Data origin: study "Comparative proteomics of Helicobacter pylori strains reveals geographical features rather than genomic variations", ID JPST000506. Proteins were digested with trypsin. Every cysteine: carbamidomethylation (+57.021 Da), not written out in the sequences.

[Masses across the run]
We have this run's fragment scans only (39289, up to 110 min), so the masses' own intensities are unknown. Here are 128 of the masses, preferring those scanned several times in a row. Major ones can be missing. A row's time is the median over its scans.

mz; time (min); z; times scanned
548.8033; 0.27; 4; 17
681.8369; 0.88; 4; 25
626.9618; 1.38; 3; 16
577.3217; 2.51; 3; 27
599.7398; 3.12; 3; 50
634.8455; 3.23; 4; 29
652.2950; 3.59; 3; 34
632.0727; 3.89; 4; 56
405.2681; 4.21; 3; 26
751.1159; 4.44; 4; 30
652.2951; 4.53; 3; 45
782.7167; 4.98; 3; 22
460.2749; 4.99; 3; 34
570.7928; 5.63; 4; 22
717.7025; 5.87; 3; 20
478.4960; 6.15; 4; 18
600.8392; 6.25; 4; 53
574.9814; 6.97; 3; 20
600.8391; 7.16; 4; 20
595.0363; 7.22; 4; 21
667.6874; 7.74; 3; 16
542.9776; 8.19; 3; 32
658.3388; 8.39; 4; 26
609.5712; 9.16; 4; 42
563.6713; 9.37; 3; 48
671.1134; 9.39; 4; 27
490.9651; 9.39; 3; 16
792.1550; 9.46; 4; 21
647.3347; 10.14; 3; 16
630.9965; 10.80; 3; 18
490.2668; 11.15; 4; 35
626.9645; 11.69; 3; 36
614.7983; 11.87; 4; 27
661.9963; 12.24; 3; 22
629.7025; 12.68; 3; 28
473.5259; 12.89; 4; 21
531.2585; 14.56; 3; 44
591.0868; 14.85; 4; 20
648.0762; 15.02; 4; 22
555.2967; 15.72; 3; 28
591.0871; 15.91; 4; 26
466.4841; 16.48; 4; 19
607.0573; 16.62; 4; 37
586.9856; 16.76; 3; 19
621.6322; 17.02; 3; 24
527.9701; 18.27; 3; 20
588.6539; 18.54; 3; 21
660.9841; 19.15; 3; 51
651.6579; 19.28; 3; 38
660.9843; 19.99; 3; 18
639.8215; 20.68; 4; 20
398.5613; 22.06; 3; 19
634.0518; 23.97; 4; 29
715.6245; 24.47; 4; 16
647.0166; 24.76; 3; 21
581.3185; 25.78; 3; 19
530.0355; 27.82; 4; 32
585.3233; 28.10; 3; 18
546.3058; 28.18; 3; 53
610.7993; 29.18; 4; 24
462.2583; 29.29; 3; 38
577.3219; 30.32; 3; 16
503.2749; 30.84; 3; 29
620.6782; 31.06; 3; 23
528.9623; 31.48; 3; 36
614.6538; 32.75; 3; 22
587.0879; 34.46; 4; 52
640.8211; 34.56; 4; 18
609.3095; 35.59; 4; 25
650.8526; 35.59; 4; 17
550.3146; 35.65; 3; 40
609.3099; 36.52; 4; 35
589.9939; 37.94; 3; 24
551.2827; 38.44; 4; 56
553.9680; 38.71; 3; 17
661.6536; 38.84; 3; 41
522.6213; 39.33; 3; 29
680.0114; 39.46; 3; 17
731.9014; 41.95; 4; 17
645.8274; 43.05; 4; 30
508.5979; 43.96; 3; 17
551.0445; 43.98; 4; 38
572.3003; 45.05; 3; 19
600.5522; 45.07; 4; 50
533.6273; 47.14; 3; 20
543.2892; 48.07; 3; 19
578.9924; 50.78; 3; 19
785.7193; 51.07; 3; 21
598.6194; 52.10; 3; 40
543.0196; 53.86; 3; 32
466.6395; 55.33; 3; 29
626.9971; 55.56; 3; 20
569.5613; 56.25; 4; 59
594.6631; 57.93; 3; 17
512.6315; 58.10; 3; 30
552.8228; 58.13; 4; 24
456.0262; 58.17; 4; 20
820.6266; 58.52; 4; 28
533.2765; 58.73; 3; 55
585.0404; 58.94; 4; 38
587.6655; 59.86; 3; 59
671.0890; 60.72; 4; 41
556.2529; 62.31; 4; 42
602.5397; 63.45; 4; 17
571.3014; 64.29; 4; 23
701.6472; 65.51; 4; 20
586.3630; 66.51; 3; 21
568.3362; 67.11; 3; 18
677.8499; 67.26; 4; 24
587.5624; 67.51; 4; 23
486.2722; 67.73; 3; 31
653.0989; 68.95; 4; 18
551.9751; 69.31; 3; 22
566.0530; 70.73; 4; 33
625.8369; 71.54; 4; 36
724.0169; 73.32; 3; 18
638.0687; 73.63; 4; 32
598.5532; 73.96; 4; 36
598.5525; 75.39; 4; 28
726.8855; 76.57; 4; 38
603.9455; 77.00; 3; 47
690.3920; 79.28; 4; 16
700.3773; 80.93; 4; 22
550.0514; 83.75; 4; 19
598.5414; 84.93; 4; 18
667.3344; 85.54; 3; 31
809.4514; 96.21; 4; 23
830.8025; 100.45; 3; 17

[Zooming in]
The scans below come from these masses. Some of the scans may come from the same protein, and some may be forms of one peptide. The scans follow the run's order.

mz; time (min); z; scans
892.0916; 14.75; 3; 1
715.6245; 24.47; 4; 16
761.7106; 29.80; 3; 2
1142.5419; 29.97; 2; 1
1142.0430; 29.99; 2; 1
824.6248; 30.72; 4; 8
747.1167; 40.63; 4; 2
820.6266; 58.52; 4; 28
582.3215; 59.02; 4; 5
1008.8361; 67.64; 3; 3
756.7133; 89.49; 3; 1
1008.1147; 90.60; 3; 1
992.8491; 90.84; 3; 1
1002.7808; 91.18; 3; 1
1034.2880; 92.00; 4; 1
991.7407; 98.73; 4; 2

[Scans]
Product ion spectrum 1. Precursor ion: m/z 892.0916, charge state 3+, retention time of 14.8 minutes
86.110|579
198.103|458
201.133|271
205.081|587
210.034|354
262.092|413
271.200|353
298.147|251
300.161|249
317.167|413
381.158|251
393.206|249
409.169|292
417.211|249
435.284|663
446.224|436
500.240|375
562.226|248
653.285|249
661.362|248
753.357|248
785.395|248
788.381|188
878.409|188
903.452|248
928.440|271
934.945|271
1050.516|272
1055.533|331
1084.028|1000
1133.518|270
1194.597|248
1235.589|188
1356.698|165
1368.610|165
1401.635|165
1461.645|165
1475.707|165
Fragment matches: 435.284 = y3+ +FIR, 934.945 = y17++, 1055.533 = y20++ +GAI, 1084.028 = y21++ +G, 1235.589 = y24++ +GFV, 262.092 = b3+ +M(ox)GG, 409.169 = b4+ +F, 1461.645 = y13-NH3+, 788.381 = b9-H2O+, 381.158 = a4+, 500.240 = int(DRVE)
Putative IDs:
1. M(ox)GGFVGGAIGGYIGSEVGDRVEDFIR | fairly high

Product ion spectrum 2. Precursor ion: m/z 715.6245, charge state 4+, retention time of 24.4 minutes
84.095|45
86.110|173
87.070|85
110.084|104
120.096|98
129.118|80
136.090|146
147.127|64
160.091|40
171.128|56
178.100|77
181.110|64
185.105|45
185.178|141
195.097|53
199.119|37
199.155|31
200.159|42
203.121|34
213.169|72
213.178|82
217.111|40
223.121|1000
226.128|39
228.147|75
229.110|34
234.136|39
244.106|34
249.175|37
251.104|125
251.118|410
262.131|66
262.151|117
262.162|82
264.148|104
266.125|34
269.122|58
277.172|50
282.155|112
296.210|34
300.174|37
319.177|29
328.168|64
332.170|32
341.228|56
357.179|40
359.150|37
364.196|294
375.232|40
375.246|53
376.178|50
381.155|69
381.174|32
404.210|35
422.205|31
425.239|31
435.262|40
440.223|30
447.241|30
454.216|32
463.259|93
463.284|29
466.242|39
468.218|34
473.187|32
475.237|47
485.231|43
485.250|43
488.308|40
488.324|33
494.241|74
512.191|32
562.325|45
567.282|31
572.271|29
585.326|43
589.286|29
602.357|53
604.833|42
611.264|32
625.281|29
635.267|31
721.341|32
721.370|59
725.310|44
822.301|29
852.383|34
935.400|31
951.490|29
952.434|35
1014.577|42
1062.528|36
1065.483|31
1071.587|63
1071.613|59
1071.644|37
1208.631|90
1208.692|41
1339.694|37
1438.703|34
Fragment matches: 234.136 = y2+ +SK, 341.228 = b3+ +QVL, 1339.694 = b12+, 217.111 = y2-NH3+, 1208.631 = b11-H2O+
Putative IDs:
1. QVLNTALENNEIDARTFKPWDLGSK | low

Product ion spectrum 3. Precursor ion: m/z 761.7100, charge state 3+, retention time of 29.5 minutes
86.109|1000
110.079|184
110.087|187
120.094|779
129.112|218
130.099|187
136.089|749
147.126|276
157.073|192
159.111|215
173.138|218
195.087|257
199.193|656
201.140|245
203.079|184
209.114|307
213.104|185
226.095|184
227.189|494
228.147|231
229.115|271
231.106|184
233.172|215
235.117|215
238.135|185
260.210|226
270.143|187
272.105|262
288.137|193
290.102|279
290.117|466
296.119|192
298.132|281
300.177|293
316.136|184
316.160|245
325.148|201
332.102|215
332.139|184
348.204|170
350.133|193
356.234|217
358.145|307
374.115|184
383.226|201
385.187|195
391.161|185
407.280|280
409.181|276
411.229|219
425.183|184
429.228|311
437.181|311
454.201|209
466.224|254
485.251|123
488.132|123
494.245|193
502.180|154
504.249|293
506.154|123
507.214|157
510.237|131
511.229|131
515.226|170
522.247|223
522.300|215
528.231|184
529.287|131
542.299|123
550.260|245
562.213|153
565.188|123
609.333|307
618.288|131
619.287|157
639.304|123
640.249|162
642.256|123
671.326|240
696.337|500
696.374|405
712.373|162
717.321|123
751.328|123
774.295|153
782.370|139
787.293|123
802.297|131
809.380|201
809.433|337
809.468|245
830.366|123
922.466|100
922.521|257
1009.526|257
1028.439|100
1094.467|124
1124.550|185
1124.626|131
Fragment matches: 407.280 = y3+ +FLK, 522.300 = y4+ +D, 609.333 = y5+ +S, 696.374 = y6+ +S, 809.433 = y7+ +I, 922.521 = y8+ +L, 1009.526 = y9+ +S, 1124.550 = y10+ +D, 542.299 = b4+
Putative IDs:
1. LLEWLNNEM(ox)DSLISSDFLK | fairly high

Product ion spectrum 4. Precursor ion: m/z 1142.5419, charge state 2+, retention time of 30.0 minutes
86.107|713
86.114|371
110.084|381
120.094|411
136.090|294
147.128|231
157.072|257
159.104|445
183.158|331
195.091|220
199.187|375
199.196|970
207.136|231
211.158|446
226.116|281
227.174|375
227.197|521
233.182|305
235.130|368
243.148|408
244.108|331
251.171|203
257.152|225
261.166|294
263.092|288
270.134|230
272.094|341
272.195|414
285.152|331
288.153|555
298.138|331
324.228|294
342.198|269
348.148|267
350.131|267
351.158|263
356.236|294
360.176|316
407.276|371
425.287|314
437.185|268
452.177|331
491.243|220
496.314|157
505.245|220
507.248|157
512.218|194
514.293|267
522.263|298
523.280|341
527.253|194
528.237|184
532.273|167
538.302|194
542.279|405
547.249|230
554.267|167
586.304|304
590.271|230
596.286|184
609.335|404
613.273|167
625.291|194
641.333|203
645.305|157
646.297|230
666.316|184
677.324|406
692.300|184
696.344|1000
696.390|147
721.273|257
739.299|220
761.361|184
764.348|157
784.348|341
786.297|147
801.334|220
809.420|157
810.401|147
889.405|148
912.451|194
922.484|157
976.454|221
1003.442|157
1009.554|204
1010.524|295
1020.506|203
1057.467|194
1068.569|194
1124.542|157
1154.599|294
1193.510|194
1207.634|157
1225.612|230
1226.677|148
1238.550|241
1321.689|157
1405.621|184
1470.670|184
Fragment matches: 407.276 = y3+ +FLK, 609.335 = y5+ +SD, 696.344 = y6+ +S, 809.420 = y7+ +I, 922.484 = y8+ +L, 1009.554 = y9+ +S, 1124.542 = y10+ +D, 227.174 = b2+ +LL, 542.279 = b4+ +EW, 505.245 = y4-NH3+, 554.267 = y10-NH3++, 692.300 = y12-NH3++, 1020.506 = y17-H2O++, 199.187 = a2+, 514.293 = a4+
Putative IDs:
1. LLEWLDNEM(ox)DSLISSDFLK | fairly high

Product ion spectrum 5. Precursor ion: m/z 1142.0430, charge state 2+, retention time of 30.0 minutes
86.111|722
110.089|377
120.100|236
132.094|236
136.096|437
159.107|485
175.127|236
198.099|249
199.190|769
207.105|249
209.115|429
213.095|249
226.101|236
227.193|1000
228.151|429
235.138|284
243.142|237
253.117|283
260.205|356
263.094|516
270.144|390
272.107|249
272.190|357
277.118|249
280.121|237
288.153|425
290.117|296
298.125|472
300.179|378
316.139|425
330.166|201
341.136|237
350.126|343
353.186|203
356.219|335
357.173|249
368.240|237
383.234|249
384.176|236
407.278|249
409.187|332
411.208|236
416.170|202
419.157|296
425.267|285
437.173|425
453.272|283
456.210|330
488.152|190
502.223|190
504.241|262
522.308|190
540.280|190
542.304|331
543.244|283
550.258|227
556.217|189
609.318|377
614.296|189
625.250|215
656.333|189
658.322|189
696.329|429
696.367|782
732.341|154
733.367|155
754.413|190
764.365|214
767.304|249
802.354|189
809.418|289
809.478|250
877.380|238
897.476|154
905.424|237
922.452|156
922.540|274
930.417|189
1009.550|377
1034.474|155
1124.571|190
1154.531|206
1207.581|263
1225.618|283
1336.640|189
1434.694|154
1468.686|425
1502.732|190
Same neutral mass as scan 3, in a different charge state and at about the same time. Shared peaks include that scan's b4+, y3+, y4+, y5+, y6+, y7+, y8+ and y10+.
Fragment matches: 260.205 = y2+ +LK, 407.278 = y3+ +F, 522.308 = y4+ +D, 609.318 = y5+ +S, 696.367 = y6+ +S, 809.418 = y7+ +I, 922.540 = y8+ +L, 1009.550 = y9+ +S, 1124.571 = y10+ +D, 356.219 = b3+ +LLE, 542.304 = b4+ +W, 199.190 = a2+
Putative IDs:
1. LLEWLNNEM(ox)DSLISSDFLK | fairly high

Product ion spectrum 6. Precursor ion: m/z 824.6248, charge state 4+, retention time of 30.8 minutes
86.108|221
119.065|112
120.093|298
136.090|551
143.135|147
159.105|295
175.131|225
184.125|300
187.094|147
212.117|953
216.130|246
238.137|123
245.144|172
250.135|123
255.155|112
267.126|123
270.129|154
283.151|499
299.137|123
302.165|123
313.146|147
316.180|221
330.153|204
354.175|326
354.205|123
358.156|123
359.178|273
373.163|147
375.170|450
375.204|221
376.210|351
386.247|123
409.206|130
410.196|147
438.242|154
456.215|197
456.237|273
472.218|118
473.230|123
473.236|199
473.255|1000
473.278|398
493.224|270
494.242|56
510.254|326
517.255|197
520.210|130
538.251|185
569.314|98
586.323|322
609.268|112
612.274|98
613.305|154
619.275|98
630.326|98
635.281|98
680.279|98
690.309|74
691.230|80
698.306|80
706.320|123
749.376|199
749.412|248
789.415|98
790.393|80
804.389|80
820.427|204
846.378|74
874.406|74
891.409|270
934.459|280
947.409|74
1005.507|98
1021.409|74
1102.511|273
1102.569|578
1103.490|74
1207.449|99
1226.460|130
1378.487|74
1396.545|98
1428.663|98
Fragment matches: 473.255 = y5+, 586.323 = y6+ +L, 749.376 = y7+ +Y, 375.204 = y7++, 820.427 = y8+ +A, 934.459 = y9+ +N, 1005.507 = y10+ +A, 1102.569 = y11+ +P, 1428.663 = y13+ +YY, 706.320 = b6+, 1396.545 = b12+, 359.178 = y4-NH3+, 456.215 = y5-NH3+, 569.314 = y6-NH3+, 494.242 = y10-H2O++, 846.378 = b8-CH4SO+, 1021.409 = b9-H2O+, 1207.449 = b10-H2O+, 299.137 = int(PGGS), 354.175 = int(PANA), 375.170 = int(PNY), 630.326 = int(PANAYL), 635.281 = int(PNYYP)
Putative IDs:
1. GLGWEYM(ox)GEWNGLFPNYYPANAYLPGGSR | low
2. GIGWEYM(ox)GEWNGLFPNYYPANAYLPGGSR | low
The sequence fits with Ile and with Leu.

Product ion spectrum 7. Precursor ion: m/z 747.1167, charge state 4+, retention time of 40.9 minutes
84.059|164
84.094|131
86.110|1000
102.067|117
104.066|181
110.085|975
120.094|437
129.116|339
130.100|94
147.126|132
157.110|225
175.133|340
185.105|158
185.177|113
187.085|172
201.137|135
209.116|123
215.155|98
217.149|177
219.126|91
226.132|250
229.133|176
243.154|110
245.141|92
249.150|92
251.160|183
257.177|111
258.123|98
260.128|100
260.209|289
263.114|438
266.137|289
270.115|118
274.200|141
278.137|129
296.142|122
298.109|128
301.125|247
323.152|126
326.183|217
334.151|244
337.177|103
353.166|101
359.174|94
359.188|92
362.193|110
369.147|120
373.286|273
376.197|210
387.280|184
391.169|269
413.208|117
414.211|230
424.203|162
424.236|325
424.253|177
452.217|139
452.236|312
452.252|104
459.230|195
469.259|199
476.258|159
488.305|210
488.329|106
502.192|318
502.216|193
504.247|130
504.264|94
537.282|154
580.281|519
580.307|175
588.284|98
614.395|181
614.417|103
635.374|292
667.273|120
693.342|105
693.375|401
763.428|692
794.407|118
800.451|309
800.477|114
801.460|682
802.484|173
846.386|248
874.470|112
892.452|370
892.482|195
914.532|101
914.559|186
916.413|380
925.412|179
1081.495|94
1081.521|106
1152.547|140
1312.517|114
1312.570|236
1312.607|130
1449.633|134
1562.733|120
Fragment matches: 373.286 = y3+ +LLK, 488.305 = y4+ +D, 635.374 = y5+ +F, 763.428 = y7+ +GA, 892.482 = y8+ +E, 452.217 = b5+, 580.281 = b6+ +Q, 693.375 = b7+ +I, 794.407 = b8+ +T, 1081.521 = b11+ +TGE, 1152.547 = b12+ +A, 1312.607 = b13+ +C, 1449.633 = b14+ +H, 1562.733 = b15+ +L, 846.386 = b16++ +E, 588.284 = b17+++ +A, 925.412 = b18++ +S, 874.470 = y8-H2O+, 916.413 = b18-H2O++
Putative IDs:
1. GVSAHQITTGEACHLEASMIEGAFDLLK | high

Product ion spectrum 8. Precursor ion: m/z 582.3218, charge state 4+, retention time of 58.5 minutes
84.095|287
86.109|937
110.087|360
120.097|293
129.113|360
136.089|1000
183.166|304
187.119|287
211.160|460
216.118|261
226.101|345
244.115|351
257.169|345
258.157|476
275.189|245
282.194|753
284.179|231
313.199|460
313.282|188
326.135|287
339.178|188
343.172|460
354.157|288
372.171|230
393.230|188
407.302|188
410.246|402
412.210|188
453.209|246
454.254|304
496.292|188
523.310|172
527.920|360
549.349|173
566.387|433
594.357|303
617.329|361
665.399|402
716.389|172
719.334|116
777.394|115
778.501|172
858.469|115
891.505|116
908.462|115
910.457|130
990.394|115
Fragment matches: none
Putative IDs: not identified

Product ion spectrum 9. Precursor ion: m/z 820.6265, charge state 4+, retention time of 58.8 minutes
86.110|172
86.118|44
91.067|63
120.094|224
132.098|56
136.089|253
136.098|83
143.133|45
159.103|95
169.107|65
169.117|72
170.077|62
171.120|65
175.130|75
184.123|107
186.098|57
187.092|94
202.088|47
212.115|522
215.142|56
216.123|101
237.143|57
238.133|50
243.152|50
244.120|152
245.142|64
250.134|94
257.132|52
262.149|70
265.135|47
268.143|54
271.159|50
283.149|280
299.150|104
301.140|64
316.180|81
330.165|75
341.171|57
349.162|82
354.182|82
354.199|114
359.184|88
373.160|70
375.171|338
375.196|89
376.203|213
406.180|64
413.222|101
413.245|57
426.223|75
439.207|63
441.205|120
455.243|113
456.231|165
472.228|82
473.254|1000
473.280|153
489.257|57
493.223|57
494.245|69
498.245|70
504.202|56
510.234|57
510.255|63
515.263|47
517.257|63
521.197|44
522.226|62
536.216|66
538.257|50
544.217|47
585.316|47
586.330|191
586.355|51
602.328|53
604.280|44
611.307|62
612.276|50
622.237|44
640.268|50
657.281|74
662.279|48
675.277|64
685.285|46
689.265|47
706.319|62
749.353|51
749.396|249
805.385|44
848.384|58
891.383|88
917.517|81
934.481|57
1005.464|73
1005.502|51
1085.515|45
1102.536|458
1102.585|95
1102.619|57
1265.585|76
Fragment matches: 262.149 = y2+ +SR, 376.203 = y4+ +GG, 473.254 = y5+ +P, 586.330 = y6+ +L, 749.396 = y7+ +Y, 375.196 = y7++, 934.481 = y9+ +NA, 1005.502 = y10+ +A, 1102.585 = y11+ +P, 1265.585 = y12+ +Y, 706.319 = b6+, 455.243 = y5-H2O+, 456.231 = y5-NH3+, 494.245 = y10-H2O++, 1085.515 = y11-NH3+, 354.182 = int(PANA), 375.171 = int(PNY), 536.216 = int(GWEY)
Putative IDs:
1. GLGWEYMGEWNGLFPNYYPANAYLPGGSR | low
2. GIGWEYMGEWNGLFPNYYPANAYLPGGSR | low
The sequence fits with Ile and with Leu.

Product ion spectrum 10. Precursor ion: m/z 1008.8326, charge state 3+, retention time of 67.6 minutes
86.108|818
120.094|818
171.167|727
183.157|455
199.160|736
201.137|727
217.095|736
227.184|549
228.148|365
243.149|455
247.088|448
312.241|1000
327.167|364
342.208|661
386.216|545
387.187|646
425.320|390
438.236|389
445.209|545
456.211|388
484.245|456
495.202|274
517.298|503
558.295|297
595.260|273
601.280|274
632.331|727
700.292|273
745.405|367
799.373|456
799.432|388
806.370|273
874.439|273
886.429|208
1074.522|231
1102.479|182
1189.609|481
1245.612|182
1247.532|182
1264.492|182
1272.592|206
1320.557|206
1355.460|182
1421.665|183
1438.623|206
Fragment matches: none
Putative IDs: unknown

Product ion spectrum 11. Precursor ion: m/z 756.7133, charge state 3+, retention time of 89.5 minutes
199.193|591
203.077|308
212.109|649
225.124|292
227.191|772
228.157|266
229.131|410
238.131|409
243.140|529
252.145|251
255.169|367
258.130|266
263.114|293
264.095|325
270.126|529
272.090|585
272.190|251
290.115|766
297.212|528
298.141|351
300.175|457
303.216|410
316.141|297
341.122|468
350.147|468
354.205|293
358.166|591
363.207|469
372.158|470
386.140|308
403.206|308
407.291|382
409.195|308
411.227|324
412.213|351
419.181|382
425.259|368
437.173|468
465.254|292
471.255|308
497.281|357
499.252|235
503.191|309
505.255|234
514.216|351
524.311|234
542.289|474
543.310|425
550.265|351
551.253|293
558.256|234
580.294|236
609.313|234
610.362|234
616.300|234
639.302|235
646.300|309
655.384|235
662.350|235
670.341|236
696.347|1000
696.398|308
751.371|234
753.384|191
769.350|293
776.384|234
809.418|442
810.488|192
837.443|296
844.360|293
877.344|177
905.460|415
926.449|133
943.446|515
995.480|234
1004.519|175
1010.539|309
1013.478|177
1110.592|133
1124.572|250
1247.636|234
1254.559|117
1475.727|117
Compared with scan 4, the neutral mass is about 15.95 Da lighter. Shared peaks include scan 4's b4+, y6+ and y7+.
Fragment matches: 609.313 = y5+, 696.347 = y6+ +S, 809.418 = y7+ +I, 1124.572 = y10+ +DSL, 542.289 = b4+, 1013.478 = b8+, 505.255 = y4-NH3+, 995.480 = b8-H2O+
Putative IDs:
1. LLEWLDNEMDSLISSDFLK | fairly high

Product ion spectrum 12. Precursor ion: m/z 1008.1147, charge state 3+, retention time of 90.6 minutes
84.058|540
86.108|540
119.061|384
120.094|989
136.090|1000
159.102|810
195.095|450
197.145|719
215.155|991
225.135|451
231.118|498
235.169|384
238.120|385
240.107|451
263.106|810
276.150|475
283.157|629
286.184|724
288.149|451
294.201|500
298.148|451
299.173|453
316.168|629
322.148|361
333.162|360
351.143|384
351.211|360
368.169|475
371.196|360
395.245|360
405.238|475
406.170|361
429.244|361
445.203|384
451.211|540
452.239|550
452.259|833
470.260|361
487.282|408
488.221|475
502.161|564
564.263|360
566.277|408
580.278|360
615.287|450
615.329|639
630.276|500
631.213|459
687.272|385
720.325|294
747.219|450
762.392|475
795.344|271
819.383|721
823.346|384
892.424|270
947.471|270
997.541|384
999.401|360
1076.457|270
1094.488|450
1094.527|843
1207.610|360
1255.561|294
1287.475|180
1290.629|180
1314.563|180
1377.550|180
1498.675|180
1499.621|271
Fragment matches: 395.245 = y3+ +TFK, 452.259 = y4+ +G, 615.329 = y5+ +Y, 762.392 = y6+ +F, 819.383 = y7+ +G, 947.471 = y8+ +Q, 1094.527 = y9+ +F, 1207.610 = y10+ +L, 892.424 = y14++, 263.106 = b2+ +FD, 720.325 = b6+, 445.203 = b4-H2O+
Putative IDs:
1. FDVTEQEQM(ox)DWVYQLFQGFYGTFK | fairly high

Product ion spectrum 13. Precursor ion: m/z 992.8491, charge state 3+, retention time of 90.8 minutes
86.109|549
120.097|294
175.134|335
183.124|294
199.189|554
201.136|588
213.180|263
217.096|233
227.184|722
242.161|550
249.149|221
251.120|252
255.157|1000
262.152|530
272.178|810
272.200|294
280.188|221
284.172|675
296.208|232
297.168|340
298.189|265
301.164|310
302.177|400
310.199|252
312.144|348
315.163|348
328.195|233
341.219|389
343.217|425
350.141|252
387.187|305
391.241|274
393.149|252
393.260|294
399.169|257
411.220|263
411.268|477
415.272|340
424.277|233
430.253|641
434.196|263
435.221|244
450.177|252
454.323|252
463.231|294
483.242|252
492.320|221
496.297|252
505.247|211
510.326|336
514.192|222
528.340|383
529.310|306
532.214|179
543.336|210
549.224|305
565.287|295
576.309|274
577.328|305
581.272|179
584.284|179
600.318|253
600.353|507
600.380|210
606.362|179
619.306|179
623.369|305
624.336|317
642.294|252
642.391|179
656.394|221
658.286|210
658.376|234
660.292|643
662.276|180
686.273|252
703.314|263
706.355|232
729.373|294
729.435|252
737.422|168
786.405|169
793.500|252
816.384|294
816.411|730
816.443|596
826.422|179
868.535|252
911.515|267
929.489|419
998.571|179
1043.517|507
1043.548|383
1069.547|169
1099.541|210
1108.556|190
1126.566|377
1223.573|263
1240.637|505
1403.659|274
Fragment matches: 272.178 = y2+ +PR, 343.217 = y3+ +A, 430.253 = y4+ +S, 529.310 = y5+ +V, 600.353 = y6+ +A, 729.373 = y7+ +E, 816.411 = y8+ +S, 929.489 = y9+ +I, 1043.548 = y10+ +N, 227.184 = b2+ +II, 528.340 = b5+ +TTV, 868.535 = b8+ +LQV, 911.515 = y9-H2O+, 1240.637 = y12-CH4SO+, 411.268 = b4-H2O+, 510.326 = b5-H2O+, 315.163 = int(ISN), 341.219 = int(VLQ), 387.187 = int(SEAV)
Putative IDs:
1. IITTVLQVISNVIDYNM(ox)NISEAVSAPR | fairly high

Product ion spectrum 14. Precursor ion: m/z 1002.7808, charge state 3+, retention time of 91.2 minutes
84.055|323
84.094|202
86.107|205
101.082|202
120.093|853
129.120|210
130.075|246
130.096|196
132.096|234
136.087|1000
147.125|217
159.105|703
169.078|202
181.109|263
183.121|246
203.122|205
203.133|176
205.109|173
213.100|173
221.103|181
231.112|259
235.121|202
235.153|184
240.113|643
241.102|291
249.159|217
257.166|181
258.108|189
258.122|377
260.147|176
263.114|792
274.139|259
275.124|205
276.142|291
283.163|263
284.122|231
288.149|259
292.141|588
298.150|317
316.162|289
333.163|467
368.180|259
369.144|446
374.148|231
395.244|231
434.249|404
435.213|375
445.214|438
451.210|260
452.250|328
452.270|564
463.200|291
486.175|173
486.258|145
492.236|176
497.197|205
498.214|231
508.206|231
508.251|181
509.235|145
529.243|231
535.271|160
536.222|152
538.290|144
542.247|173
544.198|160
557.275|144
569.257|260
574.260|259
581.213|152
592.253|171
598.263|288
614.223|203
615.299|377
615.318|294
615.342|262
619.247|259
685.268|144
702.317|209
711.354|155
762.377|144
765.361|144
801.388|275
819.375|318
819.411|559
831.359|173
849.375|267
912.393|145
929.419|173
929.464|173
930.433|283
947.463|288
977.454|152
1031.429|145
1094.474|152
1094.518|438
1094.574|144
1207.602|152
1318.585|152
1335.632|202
Compared with scan 12, this peptide measures about 16.00 Da lighter. Shared peaks include scan 12's y3+, y4+, y5+, y6+, y8+, y9+ and y10+.
Fragment matches: 395.244 = y3+ +TFK, 452.250 = y4+ +G, 615.318 = y5+ +Y, 762.377 = y6+ +F, 819.411 = y7+ +G, 947.463 = y8+ +Q, 1094.518 = y9+ +F, 1207.602 = y10+ +L, 1335.632 = y11+ +Q, 592.253 = b5+, 849.375 = b7+ +QE, 977.454 = b8+ +Q, 434.249 = y4-H2O+, 435.213 = y4-NH3+, 801.388 = y7-H2O+, 929.464 = y8-H2O+, 930.433 = y8-NH3+, 445.214 = b4-H2O+, 574.260 = b5-H2O+, 702.317 = b6-H2O+, 831.359 = b7-H2O+
Putative IDs:
1. FDVTEQEQMDWVYQLFQGFYGTFK | high

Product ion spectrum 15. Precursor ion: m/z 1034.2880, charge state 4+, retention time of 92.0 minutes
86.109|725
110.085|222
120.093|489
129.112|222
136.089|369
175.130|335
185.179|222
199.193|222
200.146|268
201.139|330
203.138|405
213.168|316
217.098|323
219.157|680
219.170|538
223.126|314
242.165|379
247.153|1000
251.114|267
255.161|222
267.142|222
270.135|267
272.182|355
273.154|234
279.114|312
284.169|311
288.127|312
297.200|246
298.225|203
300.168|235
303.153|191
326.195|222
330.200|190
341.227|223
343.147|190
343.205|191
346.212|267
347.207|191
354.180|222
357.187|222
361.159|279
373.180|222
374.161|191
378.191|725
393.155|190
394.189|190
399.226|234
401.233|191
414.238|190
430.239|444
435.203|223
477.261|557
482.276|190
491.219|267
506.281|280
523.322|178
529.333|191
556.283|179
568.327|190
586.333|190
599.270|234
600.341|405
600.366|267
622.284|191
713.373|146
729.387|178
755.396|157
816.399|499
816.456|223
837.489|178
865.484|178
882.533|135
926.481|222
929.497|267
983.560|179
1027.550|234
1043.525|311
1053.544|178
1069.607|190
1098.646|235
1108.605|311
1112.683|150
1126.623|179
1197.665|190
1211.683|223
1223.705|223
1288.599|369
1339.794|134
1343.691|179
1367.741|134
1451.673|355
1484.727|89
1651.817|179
Against scan 13, this peptide measures about 1157.60 Da heavier. The peaks in common include that scan's y2+, y6+, y7+, y8+, y9+ and y10+.
Fragment matches: 272.182 = y2+ +PR, 343.205 = y3+ +A, 430.239 = y4+ +S, 600.341 = y6+ +AV, 729.387 = y7+ +E, 816.399 = y8+ +S, 929.497 = y9+ +I, 1043.525 = y10+ +N, 1288.599 = y12+ +NM, 1451.673 = y13+ +Y, 1367.741 = y25++, 247.153 = b2+ +VF, 378.191 = b3+ +M, 477.261 = b4+ +V, 326.195 = y3-NH3+, 1484.727 = b15-NH3+, 1069.607 = b21-NH3++, 219.157 = a2+, 414.238 = int(GSRI), 129.112 = Imm-R
Putative IDs:
1. VFMVVGSPGGSRIITTVLQVISNVIDYNMNISEAVSAPR | fairly high

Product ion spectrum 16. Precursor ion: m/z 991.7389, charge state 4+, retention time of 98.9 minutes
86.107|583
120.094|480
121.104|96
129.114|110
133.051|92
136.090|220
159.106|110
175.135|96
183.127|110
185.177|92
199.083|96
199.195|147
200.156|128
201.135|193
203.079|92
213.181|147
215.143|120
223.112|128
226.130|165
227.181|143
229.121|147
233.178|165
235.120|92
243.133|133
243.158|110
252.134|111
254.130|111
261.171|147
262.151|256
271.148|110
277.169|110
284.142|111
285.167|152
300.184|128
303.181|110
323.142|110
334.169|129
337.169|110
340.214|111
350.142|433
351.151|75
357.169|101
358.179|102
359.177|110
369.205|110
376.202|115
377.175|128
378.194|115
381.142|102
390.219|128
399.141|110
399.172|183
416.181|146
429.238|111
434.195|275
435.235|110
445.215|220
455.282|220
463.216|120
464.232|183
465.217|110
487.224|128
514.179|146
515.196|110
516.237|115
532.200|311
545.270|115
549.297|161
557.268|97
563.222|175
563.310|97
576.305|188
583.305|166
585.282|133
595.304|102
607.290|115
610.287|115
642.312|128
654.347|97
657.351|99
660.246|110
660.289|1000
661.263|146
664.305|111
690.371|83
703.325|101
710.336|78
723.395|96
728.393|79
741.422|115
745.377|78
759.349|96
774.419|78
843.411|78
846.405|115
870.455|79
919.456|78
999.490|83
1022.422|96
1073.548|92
Fragment matches: 262.151 = y2+ +DK, 377.175 = y3+ +D, 434.195 = y4+ +G, 563.222 = y5+ +E, 660.289 = y6+ +P, 759.349 = y7+ +V, 846.405 = y8+ +S, 350.142 = b3+ +SDF, 463.216 = b4+ +L, 576.305 = b5+ +I, 416.181 = y4-H2O+, 445.215 = b4-H2O+, 351.151 = b3+ isotope
Putative IDs:
1. SDFLIIENVGNLVCPSSYNLGAAMNIVLLSVPEGDDK | fairly high

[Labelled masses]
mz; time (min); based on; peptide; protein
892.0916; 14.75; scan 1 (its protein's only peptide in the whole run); M(ox)GGFVGGAIGGYIGSEVGDRVEDFIR; Pantothenate kinase (A0A438PUA4) (rests on one peptide)
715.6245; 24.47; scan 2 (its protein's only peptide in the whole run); QVLNTALENNEIDARTFKPWDLGSK (only a guess); Uncharacterized protein (A0ABD6QXC0), if the peptide is right (rests on one peptide)
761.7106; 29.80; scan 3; LLEWLNNEM(ox)DSLISSDFLK; Glutamine ABC transporter substrate-binding protein (A0AB36KAP4)
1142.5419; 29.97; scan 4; LLEWLDNEM(ox)DSLISSDFLK; Glutamine ABC transporter substrate-binding protein (A0AB36KAP4) (or a close relative)
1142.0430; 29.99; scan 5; LLEWLNNEM(ox)DSLISSDFLK; Glutamine ABC transporter substrate-binding protein (A0AB36KAP4)
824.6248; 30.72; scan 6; GLGWEYM(ox)GEWNGLFPNYYPANAYLPGGSR (I or L uncertain); hofC
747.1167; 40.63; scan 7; GVSAHQITTGEACHLEASMIEGAFDLLK; hypB
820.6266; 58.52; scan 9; GLGWEYMGEWNGLFPNYYPANAYLPGGSR (I or L uncertain); hofC
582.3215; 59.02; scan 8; unlabelled; -
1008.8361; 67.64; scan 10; unlabelled; -
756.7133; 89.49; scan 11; LLEWLDNEMDSLISSDFLK; Glutamine ABC transporter substrate-binding protein (A0AB36KAP4) (or a close relative)
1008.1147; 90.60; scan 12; FDVTEQEQM(ox)DWVYQLFQGFYGTFK; hofC
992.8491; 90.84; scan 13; IITTVLQVISNVIDYNM(ox)NISEAVSAPR; Glutathione hydrolase proenzyme (A0A1Q9JC25)
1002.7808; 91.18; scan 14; FDVTEQEQMDWVYQLFQGFYGTFK; hofC
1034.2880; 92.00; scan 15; VFMVVGSPGGSRIITTVLQVISNVIDYNMNISEAVSAPR; Glutathione hydrolase proenzyme (A0A1Q9JC25)
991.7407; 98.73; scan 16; SDFLIIENVGNLVCPSSYNLGAAMNIVLLSVPEGDDK; hypB

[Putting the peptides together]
- Scans 3, 4, 5 and 11: 2 peptides of Glutamine ABC transporter substrate-binding protein (B0X41_06320, A0AB36KAP4). These scans cover residues 236-254 of its 277 residues. 1 of the peptides could also come from a close relative.
- Scans 6, 9, 12 and 14: 2 peptides of Outer membrane beta-barrel protein HofC (hofC, A0A0T6M6C4). These scans cover residues 144-172 and 195-218 of its 528 residues.
- Scans 7 and 16: 2 peptides of Hydrogenase/urease maturation factor HypB (hypB, Q9ZKU8). These scans cover residues 94-121 and 129-165 of its 242 residues.
- Scans 13 and 15: 2 peptides of Glutathione hydrolase proenzyme (BIZ48_07095, A0A1Q9JC25). These scans cover residues 464-502 of its 567 residues.